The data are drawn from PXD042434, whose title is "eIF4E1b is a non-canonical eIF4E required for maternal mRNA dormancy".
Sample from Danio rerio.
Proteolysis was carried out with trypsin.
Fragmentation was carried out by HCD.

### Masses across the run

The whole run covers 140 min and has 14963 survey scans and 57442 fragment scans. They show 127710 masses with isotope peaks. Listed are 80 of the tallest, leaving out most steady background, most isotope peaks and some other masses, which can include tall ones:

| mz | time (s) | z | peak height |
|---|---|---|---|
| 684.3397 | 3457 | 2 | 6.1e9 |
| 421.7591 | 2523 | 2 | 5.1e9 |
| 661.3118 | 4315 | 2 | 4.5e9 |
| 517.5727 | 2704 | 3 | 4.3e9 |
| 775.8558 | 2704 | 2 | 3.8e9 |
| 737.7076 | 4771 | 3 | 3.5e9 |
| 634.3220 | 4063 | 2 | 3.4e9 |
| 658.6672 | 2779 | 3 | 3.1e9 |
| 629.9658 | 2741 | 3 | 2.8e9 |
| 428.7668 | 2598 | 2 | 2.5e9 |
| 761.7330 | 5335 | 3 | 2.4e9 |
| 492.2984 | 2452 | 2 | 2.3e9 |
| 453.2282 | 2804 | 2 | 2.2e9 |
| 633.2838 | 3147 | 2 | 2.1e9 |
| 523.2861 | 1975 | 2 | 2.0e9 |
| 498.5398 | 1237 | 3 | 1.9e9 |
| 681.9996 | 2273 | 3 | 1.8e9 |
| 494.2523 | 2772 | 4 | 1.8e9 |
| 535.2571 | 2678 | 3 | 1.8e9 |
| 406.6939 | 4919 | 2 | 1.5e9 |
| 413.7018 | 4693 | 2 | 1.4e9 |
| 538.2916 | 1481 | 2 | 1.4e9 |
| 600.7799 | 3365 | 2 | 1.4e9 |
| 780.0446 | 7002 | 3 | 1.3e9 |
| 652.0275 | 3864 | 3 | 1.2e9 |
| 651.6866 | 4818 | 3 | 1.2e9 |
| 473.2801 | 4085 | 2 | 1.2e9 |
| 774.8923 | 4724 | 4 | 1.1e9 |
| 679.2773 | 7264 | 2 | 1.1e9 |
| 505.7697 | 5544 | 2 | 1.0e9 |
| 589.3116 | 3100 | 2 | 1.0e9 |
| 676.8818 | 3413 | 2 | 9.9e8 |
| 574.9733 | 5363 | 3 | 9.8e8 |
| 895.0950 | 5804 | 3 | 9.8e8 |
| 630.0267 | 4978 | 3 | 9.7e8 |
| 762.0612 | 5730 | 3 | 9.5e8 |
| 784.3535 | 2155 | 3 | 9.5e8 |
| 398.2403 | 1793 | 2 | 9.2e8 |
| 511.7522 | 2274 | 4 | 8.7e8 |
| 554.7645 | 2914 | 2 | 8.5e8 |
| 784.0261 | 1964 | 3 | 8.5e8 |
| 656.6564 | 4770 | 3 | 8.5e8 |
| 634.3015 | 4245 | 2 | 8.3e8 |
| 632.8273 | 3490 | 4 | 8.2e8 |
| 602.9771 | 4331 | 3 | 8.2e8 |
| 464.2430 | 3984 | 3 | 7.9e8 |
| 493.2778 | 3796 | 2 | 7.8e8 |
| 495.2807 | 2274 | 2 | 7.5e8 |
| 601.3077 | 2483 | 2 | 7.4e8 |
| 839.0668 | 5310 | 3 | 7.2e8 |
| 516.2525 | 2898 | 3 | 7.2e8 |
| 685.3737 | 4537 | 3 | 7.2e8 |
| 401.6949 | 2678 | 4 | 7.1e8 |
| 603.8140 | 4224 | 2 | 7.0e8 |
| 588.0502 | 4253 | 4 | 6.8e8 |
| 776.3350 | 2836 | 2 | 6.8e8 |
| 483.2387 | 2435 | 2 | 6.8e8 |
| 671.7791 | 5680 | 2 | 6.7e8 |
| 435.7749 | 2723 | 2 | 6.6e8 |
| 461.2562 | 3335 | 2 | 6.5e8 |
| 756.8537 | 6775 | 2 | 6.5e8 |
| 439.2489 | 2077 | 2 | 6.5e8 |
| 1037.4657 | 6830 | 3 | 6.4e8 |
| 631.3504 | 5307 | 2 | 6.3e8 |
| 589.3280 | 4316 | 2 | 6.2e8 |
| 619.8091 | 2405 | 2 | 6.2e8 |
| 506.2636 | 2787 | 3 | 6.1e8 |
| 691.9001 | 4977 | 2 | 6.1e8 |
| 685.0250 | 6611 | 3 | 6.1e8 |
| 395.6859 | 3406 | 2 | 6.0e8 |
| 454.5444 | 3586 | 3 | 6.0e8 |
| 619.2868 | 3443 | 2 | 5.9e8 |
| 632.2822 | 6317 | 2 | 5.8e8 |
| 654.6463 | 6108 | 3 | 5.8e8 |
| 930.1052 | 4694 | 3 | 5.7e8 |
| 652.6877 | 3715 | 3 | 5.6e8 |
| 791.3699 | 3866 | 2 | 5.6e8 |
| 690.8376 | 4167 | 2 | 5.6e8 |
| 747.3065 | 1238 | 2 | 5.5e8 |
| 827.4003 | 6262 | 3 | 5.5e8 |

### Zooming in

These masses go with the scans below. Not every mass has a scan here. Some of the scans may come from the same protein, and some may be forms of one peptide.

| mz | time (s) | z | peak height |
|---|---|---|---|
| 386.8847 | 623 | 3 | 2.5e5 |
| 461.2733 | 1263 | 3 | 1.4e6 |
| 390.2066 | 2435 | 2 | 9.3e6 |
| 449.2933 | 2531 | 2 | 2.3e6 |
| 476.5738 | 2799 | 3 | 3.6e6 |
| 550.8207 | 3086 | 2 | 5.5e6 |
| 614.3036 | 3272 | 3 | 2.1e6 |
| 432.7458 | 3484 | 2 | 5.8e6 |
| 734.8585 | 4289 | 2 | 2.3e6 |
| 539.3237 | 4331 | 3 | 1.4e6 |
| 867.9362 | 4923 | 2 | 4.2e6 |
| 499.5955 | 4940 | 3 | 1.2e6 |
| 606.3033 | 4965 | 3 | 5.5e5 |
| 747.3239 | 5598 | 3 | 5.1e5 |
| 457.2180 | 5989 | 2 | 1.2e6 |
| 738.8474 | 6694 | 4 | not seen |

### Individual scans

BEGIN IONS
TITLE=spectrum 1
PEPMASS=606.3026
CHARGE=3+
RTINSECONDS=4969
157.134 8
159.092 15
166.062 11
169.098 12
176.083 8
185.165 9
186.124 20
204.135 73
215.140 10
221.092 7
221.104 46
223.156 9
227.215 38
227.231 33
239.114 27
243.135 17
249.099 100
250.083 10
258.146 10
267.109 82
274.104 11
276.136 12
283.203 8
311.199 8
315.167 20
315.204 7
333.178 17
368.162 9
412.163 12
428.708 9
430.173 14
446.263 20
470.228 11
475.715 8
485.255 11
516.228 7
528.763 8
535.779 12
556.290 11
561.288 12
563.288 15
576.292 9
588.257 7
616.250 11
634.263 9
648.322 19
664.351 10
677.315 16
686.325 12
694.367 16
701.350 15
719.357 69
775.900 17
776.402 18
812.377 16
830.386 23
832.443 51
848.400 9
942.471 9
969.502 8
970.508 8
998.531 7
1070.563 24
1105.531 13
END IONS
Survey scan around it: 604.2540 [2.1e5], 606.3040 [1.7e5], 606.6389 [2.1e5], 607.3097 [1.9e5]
Annotation: 204.135 -> y2 +GK | 333.178 -> y3 +E | 446.263 -> y4 +L | 561.288 -> y5 +D | 648.322 -> y6 +S | 719.357 -> y7 +A | 832.443 -> y8 +L | 969.502 -> y9 +H | 485.255 -> y9^2 | 535.779 -> y10^2 +T | 694.367 -> y13^2 +GFL | 775.900 -> y14^2 +Y | 563.288 -> y15^3 +H | 267.109 -> b2 +EH | 430.173 -> b3 +Y | 634.263 -> b5 +GF | 848.400 -> b7 +LT | 686.325 -> b12^2 | 186.124 -> y2-H2O | 315.167 -> y3-H2O | 701.350 -> y7-H2O | 249.099 -> b2-H2O | 412.163 -> b3-H2O | 616.250 -> b5-H2O | 830.386 -> b7-H2O | 576.292 -> b10-H2O^2 | 677.315 -> b12-H2O^2 | 239.114 -> a2 | 215.140 -> internal LT | 221.092 -> internal YG | 243.135 -> internal LE | 274.104 -> internal ASD | 368.162 -> internal YGF | 776.402 -> y14^2 M+1 | 970.508 -> y9 M+1
Top hit: EHYGFLTHLASDLEGK
Assignment confidence: near certain
From: Metalloreductase STEAP4 (steap4, F1Q9R5)

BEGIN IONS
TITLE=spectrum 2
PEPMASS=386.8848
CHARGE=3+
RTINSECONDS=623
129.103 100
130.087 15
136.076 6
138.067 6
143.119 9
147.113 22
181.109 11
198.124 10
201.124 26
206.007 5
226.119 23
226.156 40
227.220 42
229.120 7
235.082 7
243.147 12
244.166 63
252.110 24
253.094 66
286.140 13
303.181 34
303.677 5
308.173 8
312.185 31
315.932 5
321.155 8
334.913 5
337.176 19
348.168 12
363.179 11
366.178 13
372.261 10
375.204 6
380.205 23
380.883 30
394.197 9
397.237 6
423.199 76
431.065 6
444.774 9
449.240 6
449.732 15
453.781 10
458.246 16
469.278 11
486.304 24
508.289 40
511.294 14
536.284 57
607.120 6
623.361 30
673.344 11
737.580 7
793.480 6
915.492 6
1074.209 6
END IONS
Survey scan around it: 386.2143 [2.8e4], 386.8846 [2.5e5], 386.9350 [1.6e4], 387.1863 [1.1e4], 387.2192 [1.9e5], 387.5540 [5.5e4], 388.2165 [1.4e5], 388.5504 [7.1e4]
Annotation: 147.113 -> y1 +K | 244.166 -> y2 +P | 372.261 -> y3 +K | 486.304 -> y4 +N | 623.361 -> y5 +H | 312.185 -> y5^2 | 397.237 -> y7^2 +GI | 453.781 -> y8^2 +L | 511.294 -> y9^2 +D | 253.094 -> b2 +HD | 366.178 -> b3 +L | 423.199 -> b4 +G | 536.284 -> b5 +I | 673.344 -> b6 +H | 337.176 -> b6^2 | 394.197 -> b7^2 +N | 458.246 -> b8^2 +K | 129.103 -> y1-H2O | 130.087 -> y1-NH3 | 226.156 -> y2-H2O | 469.278 -> y4-NH3 | 235.082 -> b2-H2O | 348.168 -> b3-H2O | 449.240 -> b8-H2O^2 | 449.732 -> b8-NH3^2 | 508.289 -> a5 | 380.883 -> p-H2O^3 | 201.124 -> internal DL-CO | 229.120 -> internal DL | 243.147 -> internal NK | 252.110 -> internal HN | 286.140 -> internal DLG | 308.173 -> internal GIH | 380.205 -> internal HNK
Top hit: HDLGIHNKPK
Assignment confidence: near certain
From: BMS1 ribosome biogenesis factor (bms1, E7F349)

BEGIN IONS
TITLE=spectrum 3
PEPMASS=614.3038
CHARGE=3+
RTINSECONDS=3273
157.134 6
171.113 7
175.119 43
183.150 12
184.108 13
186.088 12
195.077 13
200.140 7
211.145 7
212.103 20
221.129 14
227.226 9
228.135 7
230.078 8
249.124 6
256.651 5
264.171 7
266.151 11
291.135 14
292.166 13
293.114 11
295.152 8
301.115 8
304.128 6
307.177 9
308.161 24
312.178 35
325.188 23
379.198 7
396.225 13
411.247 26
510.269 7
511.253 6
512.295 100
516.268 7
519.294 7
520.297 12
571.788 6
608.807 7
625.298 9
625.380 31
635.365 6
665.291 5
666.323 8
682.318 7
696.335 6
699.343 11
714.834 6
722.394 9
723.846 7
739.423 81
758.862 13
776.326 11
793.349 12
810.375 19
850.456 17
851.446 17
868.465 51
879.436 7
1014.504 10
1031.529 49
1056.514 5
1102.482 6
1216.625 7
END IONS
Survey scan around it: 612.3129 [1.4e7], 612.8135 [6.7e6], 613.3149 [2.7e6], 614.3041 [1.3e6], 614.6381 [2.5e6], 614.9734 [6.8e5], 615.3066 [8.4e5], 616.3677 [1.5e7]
Annotation: 175.119 -> y1 +R | 312.178 -> y2 +H | 411.247 -> y3 +V | 512.295 -> y4 +T | 256.651 -> y4^2 | 625.380 -> y5 +I | 739.423 -> y6 +N | 868.465 -> y7 +E | 1031.529 -> y8 +Y | 516.268 -> y8^2 | 608.807 -> y10^2 +GQ | 666.323 -> y11^2 +D | 758.862 -> y13^2 +AN | 212.103 -> b2 +NP | 325.188 -> b3 +L | 396.225 -> b4 +A | 510.269 -> b5 +N | 625.298 -> b6 +D | 682.318 -> b7 +G | 810.375 -> b8 +Q | 1102.482 -> b10 +YE | 295.152 -> y2-NH3 | 722.394 -> y6-NH3 | 850.456 -> y7-H2O | 851.446 -> y7-NH3 | 1014.504 -> y8-NH3 | 571.788 -> y9-NH3^2 | 714.834 -> y12-NH3^2 | 195.077 -> b2-NH3 | 307.177 -> b3-H2O | 308.161 -> b3-NH3 | 379.198 -> b4-NH3 | 665.291 -> b7-NH3 | 793.349 -> b8-NH3 | 184.108 -> a2 | 183.150 -> internal PL-CO | 186.088 -> internal AN | 200.140 -> internal NI-CO | 211.145 -> internal PL | 228.135 -> internal NI | 230.078 -> internal ND | 293.114 -> internal YE | 301.115 -> internal AND | 511.253 -> internal PLAND
Top hit: NPLANDGQYENITVHR
Assignment confidence: near certain
From: X-ray repair cross-complementing protein 5-like isoform X1 (LOC141374965, A0AC58GI60)

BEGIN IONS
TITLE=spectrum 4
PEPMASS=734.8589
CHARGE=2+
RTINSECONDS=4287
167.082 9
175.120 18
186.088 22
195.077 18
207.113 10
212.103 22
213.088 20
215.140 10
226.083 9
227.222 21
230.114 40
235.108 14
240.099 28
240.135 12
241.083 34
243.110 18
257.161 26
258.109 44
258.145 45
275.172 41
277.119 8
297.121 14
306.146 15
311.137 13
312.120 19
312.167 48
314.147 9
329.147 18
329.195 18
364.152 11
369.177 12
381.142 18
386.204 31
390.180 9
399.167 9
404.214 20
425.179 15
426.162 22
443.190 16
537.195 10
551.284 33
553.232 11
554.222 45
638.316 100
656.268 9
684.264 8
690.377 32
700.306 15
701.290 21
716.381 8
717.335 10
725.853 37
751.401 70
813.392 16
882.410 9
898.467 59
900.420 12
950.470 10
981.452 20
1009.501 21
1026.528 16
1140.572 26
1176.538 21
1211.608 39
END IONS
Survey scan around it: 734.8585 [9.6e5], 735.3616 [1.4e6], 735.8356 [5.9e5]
Annotation: 275.172 -> y2 +QK | 404.214 -> y3 +E | 551.284 -> y4 +F | 638.316 -> y5 +S | 751.401 -> y6 +L | 898.467 -> y7 +F | 1026.528 -> y8 +Q | 1140.572 -> y9 +N | 1211.608 -> y10 +A | 258.109 -> b2 +QE | 329.147 -> b3 +A | 443.190 -> b4 +N | 257.161 -> y2-H2O | 258.145 -> y2-NH3 | 386.204 -> y3-H2O | 1009.501 -> y8-NH3 | 240.099 -> b2-H2O | 241.083 -> b2-NH3 | 311.137 -> b3-H2O | 312.120 -> b3-NH3 | 425.179 -> b4-H2O | 426.162 -> b4-NH3 | 553.232 -> b5-H2O | 554.222 -> b5-NH3 | 700.306 -> b6-H2O | 701.290 -> b6-NH3 | 813.392 -> b7-H2O | 900.420 -> b8-H2O | 1176.538 -> b10-H2O | 230.114 -> a2 | 725.853 -> p-H2O^2 | 186.088 -> internal AN | 207.113 -> internal SF-CO | 235.108 -> internal SF | 243.110 -> internal NQ | 277.119 -> internal FE | 314.147 -> internal ANQ | 364.152 -> internal SFE | 390.180 -> internal NQF
Top hit: QEANQFLSFEQK
Assignment confidence: near certain
From: X-ray repair cross-complementing protein 5-like isoform X1 (LOC141374965, A0AC58GI60)

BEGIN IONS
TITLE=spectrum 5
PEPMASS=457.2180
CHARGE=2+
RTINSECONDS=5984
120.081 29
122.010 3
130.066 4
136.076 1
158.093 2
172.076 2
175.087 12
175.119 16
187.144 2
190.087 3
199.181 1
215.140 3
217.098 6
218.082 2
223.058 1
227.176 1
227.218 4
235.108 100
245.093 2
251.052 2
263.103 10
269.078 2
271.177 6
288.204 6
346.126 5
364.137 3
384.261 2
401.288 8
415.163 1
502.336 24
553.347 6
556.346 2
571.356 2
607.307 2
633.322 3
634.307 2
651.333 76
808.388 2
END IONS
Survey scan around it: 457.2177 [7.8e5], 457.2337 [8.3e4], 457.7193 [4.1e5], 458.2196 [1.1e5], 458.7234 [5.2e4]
Annotation: 175.119 -> y1 +R | 288.204 -> y2 +I | 401.288 -> y3 +L | 502.336 -> y4 +T | 651.333 -> y5 +C[+45.9877] | 263.103 -> b2 +DF | 158.093 -> y1-NH3 | 271.177 -> y2-NH3 | 384.261 -> y3-NH3 | 633.322 -> y5-H2O | 634.307 -> y5-NH3 | 245.093 -> b2-H2O | 235.108 -> a2 | 187.144 -> internal TL-CO | 199.181 -> internal LI-CO | 215.140 -> internal TL | 223.058 -> internal C[+45.9877]T-CO | 227.176 -> internal LI | 251.052 -> internal C[+45.9877]T | 346.126 -> internal C[+45.9877]TL-H2O | 364.137 -> internal C[+45.9877]TL | 120.081 -> F immonium
Top hit: DFC[+45.9877]TLIR
Assignment confidence: very likely
From: X-ray repair cross-complementing protein 5-like isoform X1 (LOC141374965, A0AC58GI60)

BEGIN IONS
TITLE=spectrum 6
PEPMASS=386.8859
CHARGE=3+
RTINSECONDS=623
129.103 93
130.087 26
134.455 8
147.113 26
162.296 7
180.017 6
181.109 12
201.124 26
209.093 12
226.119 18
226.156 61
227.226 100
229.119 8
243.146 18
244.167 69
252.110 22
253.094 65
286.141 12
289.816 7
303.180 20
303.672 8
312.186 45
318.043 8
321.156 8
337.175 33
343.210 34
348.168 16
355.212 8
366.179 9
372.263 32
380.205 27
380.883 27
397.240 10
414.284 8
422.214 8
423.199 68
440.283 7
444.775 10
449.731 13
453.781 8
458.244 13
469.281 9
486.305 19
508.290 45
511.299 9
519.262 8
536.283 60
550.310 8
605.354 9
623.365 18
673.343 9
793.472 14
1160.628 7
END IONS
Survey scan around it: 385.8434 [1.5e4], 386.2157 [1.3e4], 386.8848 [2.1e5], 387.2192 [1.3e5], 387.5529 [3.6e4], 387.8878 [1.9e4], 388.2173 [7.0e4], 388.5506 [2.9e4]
The same precursor as scan 2 and at about the same time. Recurring here: that scan's y2, y3, y4, y5, y5^2, y7^2, y8^2 and y9^2.
Annotation: 147.113 -> y1 +K | 244.167 -> y2 +P | 372.263 -> y3 +K | 486.305 -> y4 +N | 623.365 -> y5 +H | 312.186 -> y5^2 | 793.472 -> y7 +GI | 397.240 -> y7^2 | 453.781 -> y8^2 +L | 511.299 -> y9^2 +D | 253.094 -> b2 +HD | 366.179 -> b3 +L | 423.199 -> b4 +G | 536.283 -> b5 +I | 673.343 -> b6 +H | 337.175 -> b6^2 | 458.244 -> b8^2 +NK | 129.103 -> y1-H2O | 130.087 -> y1-NH3 | 226.156 -> y2-H2O | 469.281 -> y4-NH3 | 303.672 -> y5-NH3^2 | 348.168 -> b3-H2O | 449.731 -> b8-NH3^2 | 508.290 -> a5 | 380.883 -> p-H2O^3 | 201.124 -> internal DL-CO | 229.119 -> internal DL | 243.146 -> internal NK | 252.110 -> internal HN | 286.141 -> internal DLG | 380.205 -> internal HNK | 422.214 -> internal GIHN
Top hit: HDLGIHNKPK
Assignment confidence: near certain
From: BMS1 ribosome biogenesis factor (bms1, E7F349)

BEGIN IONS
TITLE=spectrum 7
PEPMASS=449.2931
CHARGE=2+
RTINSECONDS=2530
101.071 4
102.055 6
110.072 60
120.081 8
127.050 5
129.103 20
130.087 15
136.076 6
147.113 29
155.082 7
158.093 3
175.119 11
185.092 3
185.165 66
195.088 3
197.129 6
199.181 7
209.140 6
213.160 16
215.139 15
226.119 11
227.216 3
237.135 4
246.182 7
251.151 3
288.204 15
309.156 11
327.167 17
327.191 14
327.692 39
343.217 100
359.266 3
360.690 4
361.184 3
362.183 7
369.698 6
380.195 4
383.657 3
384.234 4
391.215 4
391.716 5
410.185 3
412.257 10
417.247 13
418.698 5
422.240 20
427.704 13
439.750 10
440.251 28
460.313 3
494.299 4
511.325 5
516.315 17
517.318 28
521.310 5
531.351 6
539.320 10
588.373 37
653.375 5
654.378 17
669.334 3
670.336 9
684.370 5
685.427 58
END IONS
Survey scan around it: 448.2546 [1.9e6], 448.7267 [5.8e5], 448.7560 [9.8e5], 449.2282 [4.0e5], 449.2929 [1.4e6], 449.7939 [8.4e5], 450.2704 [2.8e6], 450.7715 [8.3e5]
Annotation: 147.113 -> y1 +K | 246.182 -> y2 +V | 359.266 -> y3 +I | 460.313 -> y4 +T | 531.351 -> y5 +A | 588.373 -> y6 +G | 685.427 -> y7 +P | 343.217 -> y7^2 | 213.160 -> b2 +LV | 539.320 -> b6 | 129.103 -> y1-H2O | 130.087 -> y1-NH3 | 384.234 -> y8-NH3^2 | 521.310 -> b6-H2O | 185.165 -> a2 | 511.325 -> a6 | 155.082 -> internal PG | 197.129 -> internal VP | 215.139 -> internal TI | 226.119 -> internal PGA | 327.167 -> internal PGAT | 440.251 -> internal PGATI
Top hit: LVPGATIVK
Assignment confidence: near certain
From: Metalloreductase STEAP4 (steap4, F1Q9R5)

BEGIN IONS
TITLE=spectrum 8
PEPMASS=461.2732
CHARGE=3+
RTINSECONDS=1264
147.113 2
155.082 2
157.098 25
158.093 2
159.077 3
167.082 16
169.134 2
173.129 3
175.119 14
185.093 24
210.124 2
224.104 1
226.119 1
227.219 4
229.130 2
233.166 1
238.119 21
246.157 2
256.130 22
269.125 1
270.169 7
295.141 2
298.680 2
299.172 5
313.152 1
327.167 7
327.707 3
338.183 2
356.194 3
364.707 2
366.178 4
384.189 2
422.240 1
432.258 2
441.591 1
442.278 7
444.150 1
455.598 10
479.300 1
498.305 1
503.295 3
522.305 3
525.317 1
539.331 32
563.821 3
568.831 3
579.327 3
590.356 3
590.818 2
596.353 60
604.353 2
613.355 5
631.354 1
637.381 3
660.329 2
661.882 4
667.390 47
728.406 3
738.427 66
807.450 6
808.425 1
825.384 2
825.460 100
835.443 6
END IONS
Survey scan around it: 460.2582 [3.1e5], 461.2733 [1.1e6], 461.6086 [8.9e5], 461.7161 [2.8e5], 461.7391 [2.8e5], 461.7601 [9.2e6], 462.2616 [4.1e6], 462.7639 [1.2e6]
Annotation: 175.119 -> y1 +R | 246.157 -> y2 +A | 432.258 -> y4 +VS | 503.295 -> y5 +A | 631.354 -> y6 +Q | 728.406 -> y7 +P | 364.707 -> y7^2 | 563.821 -> y10^2 +LER | 613.355 -> y11^2 +V | 498.305 -> b4 | 327.707 -> b5^2 +R | 525.317 -> b9^2 | 568.831 -> b10^2 +S | 604.353 -> b11^2 +A | 158.093 -> y1-NH3 | 229.130 -> y2-NH3 | 356.194 -> y7-NH3^2 | 637.381 -> b5-NH3 | 455.598 -> p-NH3^3
Top hit: RVLERPQAVSAR
Assignment confidence: very likely
From: X-ray repair cross-complementing protein 5-like isoform X1 (LOC141374965, A0AC58GI60)

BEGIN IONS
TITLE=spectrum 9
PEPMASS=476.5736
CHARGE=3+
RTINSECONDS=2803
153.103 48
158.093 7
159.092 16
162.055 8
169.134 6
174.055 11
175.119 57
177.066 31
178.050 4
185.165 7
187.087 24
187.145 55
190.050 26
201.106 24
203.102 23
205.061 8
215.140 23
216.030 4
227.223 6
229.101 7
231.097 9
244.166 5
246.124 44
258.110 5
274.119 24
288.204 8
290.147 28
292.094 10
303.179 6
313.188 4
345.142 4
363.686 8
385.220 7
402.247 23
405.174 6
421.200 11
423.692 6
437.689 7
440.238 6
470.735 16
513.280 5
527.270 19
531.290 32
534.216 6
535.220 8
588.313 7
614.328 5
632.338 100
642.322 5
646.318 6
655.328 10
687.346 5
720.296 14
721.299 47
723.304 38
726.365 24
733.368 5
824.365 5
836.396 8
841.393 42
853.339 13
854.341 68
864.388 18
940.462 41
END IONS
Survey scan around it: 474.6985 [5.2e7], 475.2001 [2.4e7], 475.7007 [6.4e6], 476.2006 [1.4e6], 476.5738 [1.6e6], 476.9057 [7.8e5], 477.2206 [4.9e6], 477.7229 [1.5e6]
Annotation: 175.119 -> y1 +R | 303.179 -> y2 +Q | 440.238 -> y3 +H | 527.270 -> y4 +S | 655.328 -> y5 +Q | 726.365 -> y6 +A | 363.686 -> y6^2 | 841.393 -> y7 +D | 421.200 -> y7^2 | 940.462 -> y8 +V | 470.735 -> y8^2 | 274.119 -> b2 +SW | 158.093 -> y1-NH3 | 824.365 -> y7-NH3 | 246.124 -> a2 | 159.092 -> W immonium
Top hit: SWTIVDAQSHQR
Assignment confidence: near certain
From: X-ray repair cross-complementing protein 5-like isoform X1 (LOC141374965, A0AC58GI60)

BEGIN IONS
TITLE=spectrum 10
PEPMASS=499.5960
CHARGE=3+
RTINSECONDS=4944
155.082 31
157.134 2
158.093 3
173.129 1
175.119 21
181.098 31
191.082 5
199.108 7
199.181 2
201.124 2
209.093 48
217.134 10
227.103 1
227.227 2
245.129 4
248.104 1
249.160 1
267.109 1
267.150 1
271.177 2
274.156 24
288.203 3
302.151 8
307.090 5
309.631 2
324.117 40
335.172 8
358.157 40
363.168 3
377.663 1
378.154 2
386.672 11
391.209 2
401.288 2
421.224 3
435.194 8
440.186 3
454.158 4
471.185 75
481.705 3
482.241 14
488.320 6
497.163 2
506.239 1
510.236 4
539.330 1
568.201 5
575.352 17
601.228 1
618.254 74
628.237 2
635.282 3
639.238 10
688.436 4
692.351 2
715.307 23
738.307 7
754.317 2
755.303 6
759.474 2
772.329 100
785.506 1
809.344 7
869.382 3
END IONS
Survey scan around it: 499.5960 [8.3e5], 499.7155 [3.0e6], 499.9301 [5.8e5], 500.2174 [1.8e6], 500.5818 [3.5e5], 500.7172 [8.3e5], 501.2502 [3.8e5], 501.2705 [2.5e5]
Annotation: 175.119 -> y1 +R | 288.203 -> y2 +I | 401.288 -> y3 +L | 488.320 -> y4 +S | 575.352 -> y5 +S | 688.436 -> y6 +L | 759.474 -> y7 +A | 497.163 -> b4 | 568.201 -> b5 +A | 639.238 -> b6 +A | 738.307 -> b7 +V | 809.344 -> b8 +A | 158.093 -> y1-NH3 | 271.177 -> y2-NH3
Top hit: DDEHAAVALSSLIR
Assignment confidence: very likely
From: X-ray repair cross-complementing protein 5-like isoform X1 (LOC141374965, A0AC58GI60)

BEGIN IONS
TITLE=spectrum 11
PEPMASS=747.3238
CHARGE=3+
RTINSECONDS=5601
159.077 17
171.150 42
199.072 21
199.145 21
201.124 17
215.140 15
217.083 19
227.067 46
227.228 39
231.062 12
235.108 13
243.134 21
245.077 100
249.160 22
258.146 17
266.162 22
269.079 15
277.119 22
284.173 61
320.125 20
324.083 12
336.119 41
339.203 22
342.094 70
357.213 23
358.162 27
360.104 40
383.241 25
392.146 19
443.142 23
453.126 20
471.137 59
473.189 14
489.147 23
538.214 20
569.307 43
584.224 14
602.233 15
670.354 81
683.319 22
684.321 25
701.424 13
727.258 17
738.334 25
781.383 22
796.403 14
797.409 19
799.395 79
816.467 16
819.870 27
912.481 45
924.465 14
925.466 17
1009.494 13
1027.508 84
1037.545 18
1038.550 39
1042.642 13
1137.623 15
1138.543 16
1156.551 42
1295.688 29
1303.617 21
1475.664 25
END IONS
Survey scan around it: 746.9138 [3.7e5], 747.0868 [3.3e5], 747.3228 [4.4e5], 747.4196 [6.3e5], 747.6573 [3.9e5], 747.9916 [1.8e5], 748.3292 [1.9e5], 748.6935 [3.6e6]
Annotation: 284.173 -> y2 +HK | 383.241 -> y3 +V | 569.307 -> y5 +GE | 670.354 -> y6 +T | 799.395 -> y7 +E | 912.481 -> y8 +L | 1027.508 -> y9 +D | 1156.551 -> y10 +E | 1303.617 -> y11 +F | 1475.664 -> y13 +GD | 738.334 -> y13^2 | 819.870 -> y14^2 +Y | 245.077 -> b2 +ED | 360.104 -> b3 +D | 489.147 -> b4 +E | 602.233 -> b5 +L | 266.162 -> y2-H2O | 781.383 -> y7-H2O | 1009.494 -> y9-H2O | 1138.543 -> y10-H2O | 227.067 -> b2-H2O | 342.094 -> b3-H2O | 471.137 -> b4-H2O | 584.224 -> b5-H2O | 217.083 -> a2 | 159.077 -> internal TG | 215.140 -> internal EL-CO | 231.062 -> internal DD | 243.134 -> internal EL | 277.119 -> internal FE | 320.125 -> internal GDF | 336.119 -> internal YGD | 358.162 -> internal DEL | 392.146 -> internal DFE | 473.189 -> internal DDEL
Top hit: EDDELYGDFEDLETGEVHK
Assignment confidence: near certain
From: BMS1 ribosome biogenesis factor (bms1, E7F349)

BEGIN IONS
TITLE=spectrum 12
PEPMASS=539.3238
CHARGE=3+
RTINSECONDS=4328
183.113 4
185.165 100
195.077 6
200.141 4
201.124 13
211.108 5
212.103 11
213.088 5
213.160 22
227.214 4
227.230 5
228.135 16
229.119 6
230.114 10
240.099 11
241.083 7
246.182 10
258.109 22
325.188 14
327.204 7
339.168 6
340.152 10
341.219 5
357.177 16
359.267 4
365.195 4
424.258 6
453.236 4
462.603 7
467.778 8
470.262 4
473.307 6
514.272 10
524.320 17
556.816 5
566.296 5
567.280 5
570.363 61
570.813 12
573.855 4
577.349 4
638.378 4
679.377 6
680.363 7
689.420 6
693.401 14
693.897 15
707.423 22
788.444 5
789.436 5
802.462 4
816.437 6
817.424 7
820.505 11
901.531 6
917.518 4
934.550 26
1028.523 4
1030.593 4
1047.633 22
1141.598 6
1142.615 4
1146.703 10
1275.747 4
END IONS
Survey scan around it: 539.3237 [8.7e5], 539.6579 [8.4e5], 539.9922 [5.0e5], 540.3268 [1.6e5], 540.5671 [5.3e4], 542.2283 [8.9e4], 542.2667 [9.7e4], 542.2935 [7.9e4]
Annotation: 246.182 -> y2 +VK | 359.267 -> y3 +L | 473.307 -> y4 +N | 570.363 -> y5 +P | 707.423 -> y6 +H | 820.505 -> y7 +L | 934.550 -> y8 +N | 467.778 -> y8^2 | 1047.633 -> y9 +L | 524.320 -> y9^2 | 1146.703 -> y10 +V | 573.855 -> y10^2 | 1275.747 -> y11 +E | 638.378 -> y11^2 | 213.160 -> b2 +LV | 341.219 -> b3 +Q | 470.262 -> b4 +E | 917.518 -> y8-NH3 | 693.401 -> y12-H2O^2 | 693.897 -> y12-NH3^2 | 453.236 -> b4-NH3 | 185.165 -> a2 | 200.141 -> internal VQ-CO | 201.124 -> internal EV-CO | 211.108 -> internal EV-H2O | 212.103 -> internal PN | 228.135 -> internal VQ | 229.119 -> internal EV | 230.114 -> internal QE-CO | 240.099 -> internal QE-H2O | 258.109 -> internal QE | 325.188 -> internal PNL | 327.204 -> internal VLN | 339.168 -> internal VQE-H2O | 357.177 -> internal VQE | 365.195 -> internal NLH | 424.258 -> internal PNLV
Top hit: LVQEVLNLHPNLVK
Assignment confidence: near certain
From: Lysosomal-associated membrane protein 1b (lamp1b, E9QCP4)

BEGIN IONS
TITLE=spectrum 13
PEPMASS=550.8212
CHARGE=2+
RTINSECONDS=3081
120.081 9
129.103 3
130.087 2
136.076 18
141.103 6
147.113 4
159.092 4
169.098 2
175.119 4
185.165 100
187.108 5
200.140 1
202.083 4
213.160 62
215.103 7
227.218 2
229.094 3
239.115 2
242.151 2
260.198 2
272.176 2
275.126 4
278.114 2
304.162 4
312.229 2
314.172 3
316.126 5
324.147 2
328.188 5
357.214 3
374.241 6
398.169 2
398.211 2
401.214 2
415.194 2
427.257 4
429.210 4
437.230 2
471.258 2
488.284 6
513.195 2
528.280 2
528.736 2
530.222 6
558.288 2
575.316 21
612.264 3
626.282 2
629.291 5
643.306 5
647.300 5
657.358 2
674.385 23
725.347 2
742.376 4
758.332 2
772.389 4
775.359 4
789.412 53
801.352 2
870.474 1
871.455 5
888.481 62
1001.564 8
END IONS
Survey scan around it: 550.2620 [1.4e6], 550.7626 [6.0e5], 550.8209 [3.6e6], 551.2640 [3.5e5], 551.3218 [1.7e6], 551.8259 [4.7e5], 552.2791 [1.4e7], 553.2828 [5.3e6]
Annotation: 147.113 -> y1 +K | 260.198 -> y2 +I | 374.241 -> y3 +N | 488.284 -> y4 +N | 575.316 -> y5 +S | 674.385 -> y6 +V | 789.412 -> y7 +D | 888.481 -> y8 +V | 1001.564 -> y9 +L | 213.160 -> b2 +VL | 312.229 -> b3 +V | 427.257 -> b4 +D | 129.103 -> y1-H2O | 130.087 -> y1-NH3 | 357.214 -> y3-NH3 | 471.258 -> y4-NH3 | 558.288 -> y5-NH3 | 657.358 -> y6-NH3 | 772.389 -> y7-NH3 | 870.474 -> y8-H2O | 871.455 -> y8-NH3 | 185.165 -> a2 | 169.098 -> internal VS-H2O | 187.108 -> internal VS | 202.083 -> internal SN | 215.103 -> internal VD | 229.094 -> internal NN | 314.172 -> internal VDV | 316.126 -> internal SNN | 328.188 -> internal LVD | 415.194 -> internal VSNN | 429.210 -> internal SNNI
Top hit: VLVDVSNNIK
Assignment confidence: near certain
From: Metalloreductase STEAP4 (steap4, F1Q9R5)

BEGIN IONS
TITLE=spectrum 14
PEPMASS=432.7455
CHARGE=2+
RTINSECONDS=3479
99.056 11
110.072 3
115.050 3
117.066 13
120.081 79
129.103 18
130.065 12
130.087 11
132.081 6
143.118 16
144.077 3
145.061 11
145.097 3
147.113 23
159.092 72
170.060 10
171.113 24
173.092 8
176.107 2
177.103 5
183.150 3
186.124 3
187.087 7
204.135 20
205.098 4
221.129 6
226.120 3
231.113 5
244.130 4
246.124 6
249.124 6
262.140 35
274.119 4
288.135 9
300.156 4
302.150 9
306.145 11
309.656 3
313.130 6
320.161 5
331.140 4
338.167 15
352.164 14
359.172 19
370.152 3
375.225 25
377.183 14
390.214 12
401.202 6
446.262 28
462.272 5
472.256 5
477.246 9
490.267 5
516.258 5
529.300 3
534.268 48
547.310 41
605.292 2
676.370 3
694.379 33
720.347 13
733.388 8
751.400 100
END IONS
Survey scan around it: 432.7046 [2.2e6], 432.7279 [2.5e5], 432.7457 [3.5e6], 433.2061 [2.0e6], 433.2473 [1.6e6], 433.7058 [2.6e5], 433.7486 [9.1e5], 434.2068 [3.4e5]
Annotation: 147.113 -> y1 +K | 262.140 -> y2 +D | 375.225 -> y3 +L | 446.262 -> y4 +A | 547.310 -> y5 +T | 694.379 -> y6 +F | 751.400 -> y7 +G | 171.113 -> b2 +LG | 490.267 -> b5 +FTA | 129.103 -> y1-H2O | 130.087 -> y1-NH3 | 244.130 -> y2-H2O | 529.300 -> y5-H2O | 676.370 -> y6-H2O | 733.388 -> y7-H2O | 472.256 -> b5-H2O | 143.118 -> a2 | 462.272 -> a5 | 145.097 -> internal TA-CO | 173.092 -> internal TA | 177.103 -> internal GF-CO | 205.098 -> internal GF | 221.129 -> internal FT-CO | 231.113 -> internal FT-H2O | 249.124 -> internal FT | 288.135 -> internal GFT-H2O | 300.156 -> internal ALD | 302.150 -> internal FTA-H2O | 306.145 -> internal GFT | 320.161 -> internal FTA | 377.183 -> internal GFTA | 401.202 -> internal TALD | 120.081 -> F immonium
Top hit: LGFTALDK
Assignment confidence: near certain
From: Metalloreductase STEAP4 (steap4, F1Q9R5)

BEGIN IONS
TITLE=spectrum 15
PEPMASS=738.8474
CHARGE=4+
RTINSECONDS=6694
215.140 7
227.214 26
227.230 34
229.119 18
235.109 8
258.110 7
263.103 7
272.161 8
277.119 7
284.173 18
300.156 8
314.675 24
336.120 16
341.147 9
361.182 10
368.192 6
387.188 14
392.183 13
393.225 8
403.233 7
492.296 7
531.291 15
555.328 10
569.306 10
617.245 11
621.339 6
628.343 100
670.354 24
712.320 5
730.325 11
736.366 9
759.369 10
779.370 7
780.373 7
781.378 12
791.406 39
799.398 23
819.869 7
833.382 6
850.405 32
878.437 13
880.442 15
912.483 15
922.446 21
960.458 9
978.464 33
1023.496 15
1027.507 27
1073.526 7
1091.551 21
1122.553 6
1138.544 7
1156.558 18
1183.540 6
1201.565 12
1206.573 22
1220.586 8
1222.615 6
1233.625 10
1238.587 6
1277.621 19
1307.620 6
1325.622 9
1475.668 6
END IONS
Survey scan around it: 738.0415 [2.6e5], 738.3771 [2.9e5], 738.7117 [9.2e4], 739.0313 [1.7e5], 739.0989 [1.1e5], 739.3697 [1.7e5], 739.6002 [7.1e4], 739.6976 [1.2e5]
Against scan 11, this peptide measures about 712.41 Da heavier. Recurring here: that scan's y5, y6, y7, y8, y9, y10, y13 and y14^2. Moved by the same mass: scan 11's b4 to 1201.565 (b11 here).
Annotation: 284.173 -> y2 +HK | 569.306 -> y5 +GEV | 670.354 -> y6 +T | 799.398 -> y7 +E | 912.483 -> y8 +L | 1027.507 -> y9 +D | 1156.558 -> y10 +E | 1475.668 -> y13 +GDF | 819.869 -> y14^2 +Y | 258.110 -> b3 +DAA | 1201.565 -> b11 | 1138.544 -> y10-H2O | 341.147 -> b4-H2O | 1183.540 -> b11-H2O | 336.120 -> internal YGD | 387.188 -> internal TGEV
Top hit: DAATLLKEDDELYGDFEDLETGEVHK
Assignment confidence: very likely
From: BMS1 ribosome biogenesis factor (bms1, E7F349)
Probably mixed in: LGEHNIDVLEGNEQFINAAK (3+, m/z 737.71): 300.156 -> b3 | 403.233 -> y4 | 779.370 -> b7 | 878.437 -> b8 | 1091.551 -> y10

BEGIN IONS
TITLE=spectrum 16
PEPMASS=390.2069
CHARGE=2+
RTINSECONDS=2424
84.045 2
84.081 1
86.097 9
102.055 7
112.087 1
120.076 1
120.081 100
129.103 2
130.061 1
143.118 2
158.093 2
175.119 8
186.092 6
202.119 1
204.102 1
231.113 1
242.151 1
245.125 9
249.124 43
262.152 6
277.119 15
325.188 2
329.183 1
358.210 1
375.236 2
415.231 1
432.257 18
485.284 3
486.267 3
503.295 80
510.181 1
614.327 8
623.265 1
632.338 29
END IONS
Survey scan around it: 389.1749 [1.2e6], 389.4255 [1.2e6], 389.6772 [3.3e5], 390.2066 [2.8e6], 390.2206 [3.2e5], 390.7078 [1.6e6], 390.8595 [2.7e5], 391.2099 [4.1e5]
Annotation: 175.119 -> y1 +R | 375.236 -> y3 +SI | 503.295 -> y5 +GA | 632.338 -> y6 +E | 277.119 -> b2 +FE | 158.093 -> y1-NH3 | 358.210 -> y3-NH3 | 485.284 -> y5-H2O | 486.267 -> y5-NH3 | 614.327 -> y6-H2O | 249.124 -> a2 | 329.183 -> internal GASI | 84.045 -> E-H2O immonium | 86.097 -> L/I immonium | 102.055 -> E immonium | 112.087 -> R-NH3 immonium | 120.081 -> F immonium
Top hit: FEGASIR
Assignment confidence: toss-up
From: BMS1 ribosome biogenesis factor (bms1, E7F349), if the peptide is right

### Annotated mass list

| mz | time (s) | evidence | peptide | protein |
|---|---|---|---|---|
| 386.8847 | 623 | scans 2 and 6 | HDLGIHNKPK | bms1 |
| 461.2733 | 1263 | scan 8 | RVLERPQAVSAR | X-ray repair cross-complementing protein 5-like isoform X1 (A0AC58GI60) |
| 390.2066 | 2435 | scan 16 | FEGASIR (uncertain) | bms1, if the peptide is right |
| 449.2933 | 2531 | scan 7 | LVPGATIVK | steap4 |
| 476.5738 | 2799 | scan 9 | SWTIVDAQSHQR | X-ray repair cross-complementing protein 5-like isoform X1 (A0AC58GI60) |
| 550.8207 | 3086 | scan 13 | VLVDVSNNIK | steap4 |
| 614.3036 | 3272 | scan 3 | NPLANDGQYENITVHR | X-ray repair cross-complementing protein 5-like isoform X1 (A0AC58GI60) |
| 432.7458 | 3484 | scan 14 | LGFTALDK | steap4 |
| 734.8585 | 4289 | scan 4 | QEANQFLSFEQK | X-ray repair cross-complementing protein 5-like isoform X1 (A0AC58GI60) |
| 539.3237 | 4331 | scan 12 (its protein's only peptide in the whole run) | LVQEVLNLHPNLVK | lamp1b (rests on one peptide) |
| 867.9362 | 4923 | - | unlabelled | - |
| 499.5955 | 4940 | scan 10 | DDEHAAVALSSLIR | X-ray repair cross-complementing protein 5-like isoform X1 (A0AC58GI60) |
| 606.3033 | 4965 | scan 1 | EHYGFLTHLASDLEGK | steap4 |
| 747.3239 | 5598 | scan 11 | EDDELYGDFEDLETGEVHK | bms1 |
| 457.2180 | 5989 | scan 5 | DFC[+45.9877]TLIR | X-ray repair cross-complementing protein 5-like isoform X1 (A0AC58GI60) |
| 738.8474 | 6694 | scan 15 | DAATLLKEDDELYGDFEDLETGEVHK | bms1 |

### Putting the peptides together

- Scans 1, 7, 13 and 14: 4 peptides of Metalloreductase STEAP4 (steap4, F1Q9R5). These scans cover residues 84-109, 124-132 and 173-180 of its 472 residues.
- Scans 2, 6, 11 and 15: 3 peptides of BMS1 ribosome biogenesis factor (bms1, E7F349). These scans cover residues 696-721 and 1077-1086 of its 1221 residues. Scan 16 may belong here too.
- Scans 3, 4, 5, 8, 9 and 10: 6 peptides of X-ray repair cross-complementing protein 5-like isoform X1 (LOC141374965, A0AC58GI60). These scans cover residues 129-144, 336-347, 430-443, 574-585, 656-662 and 758-769 of its 791 residues.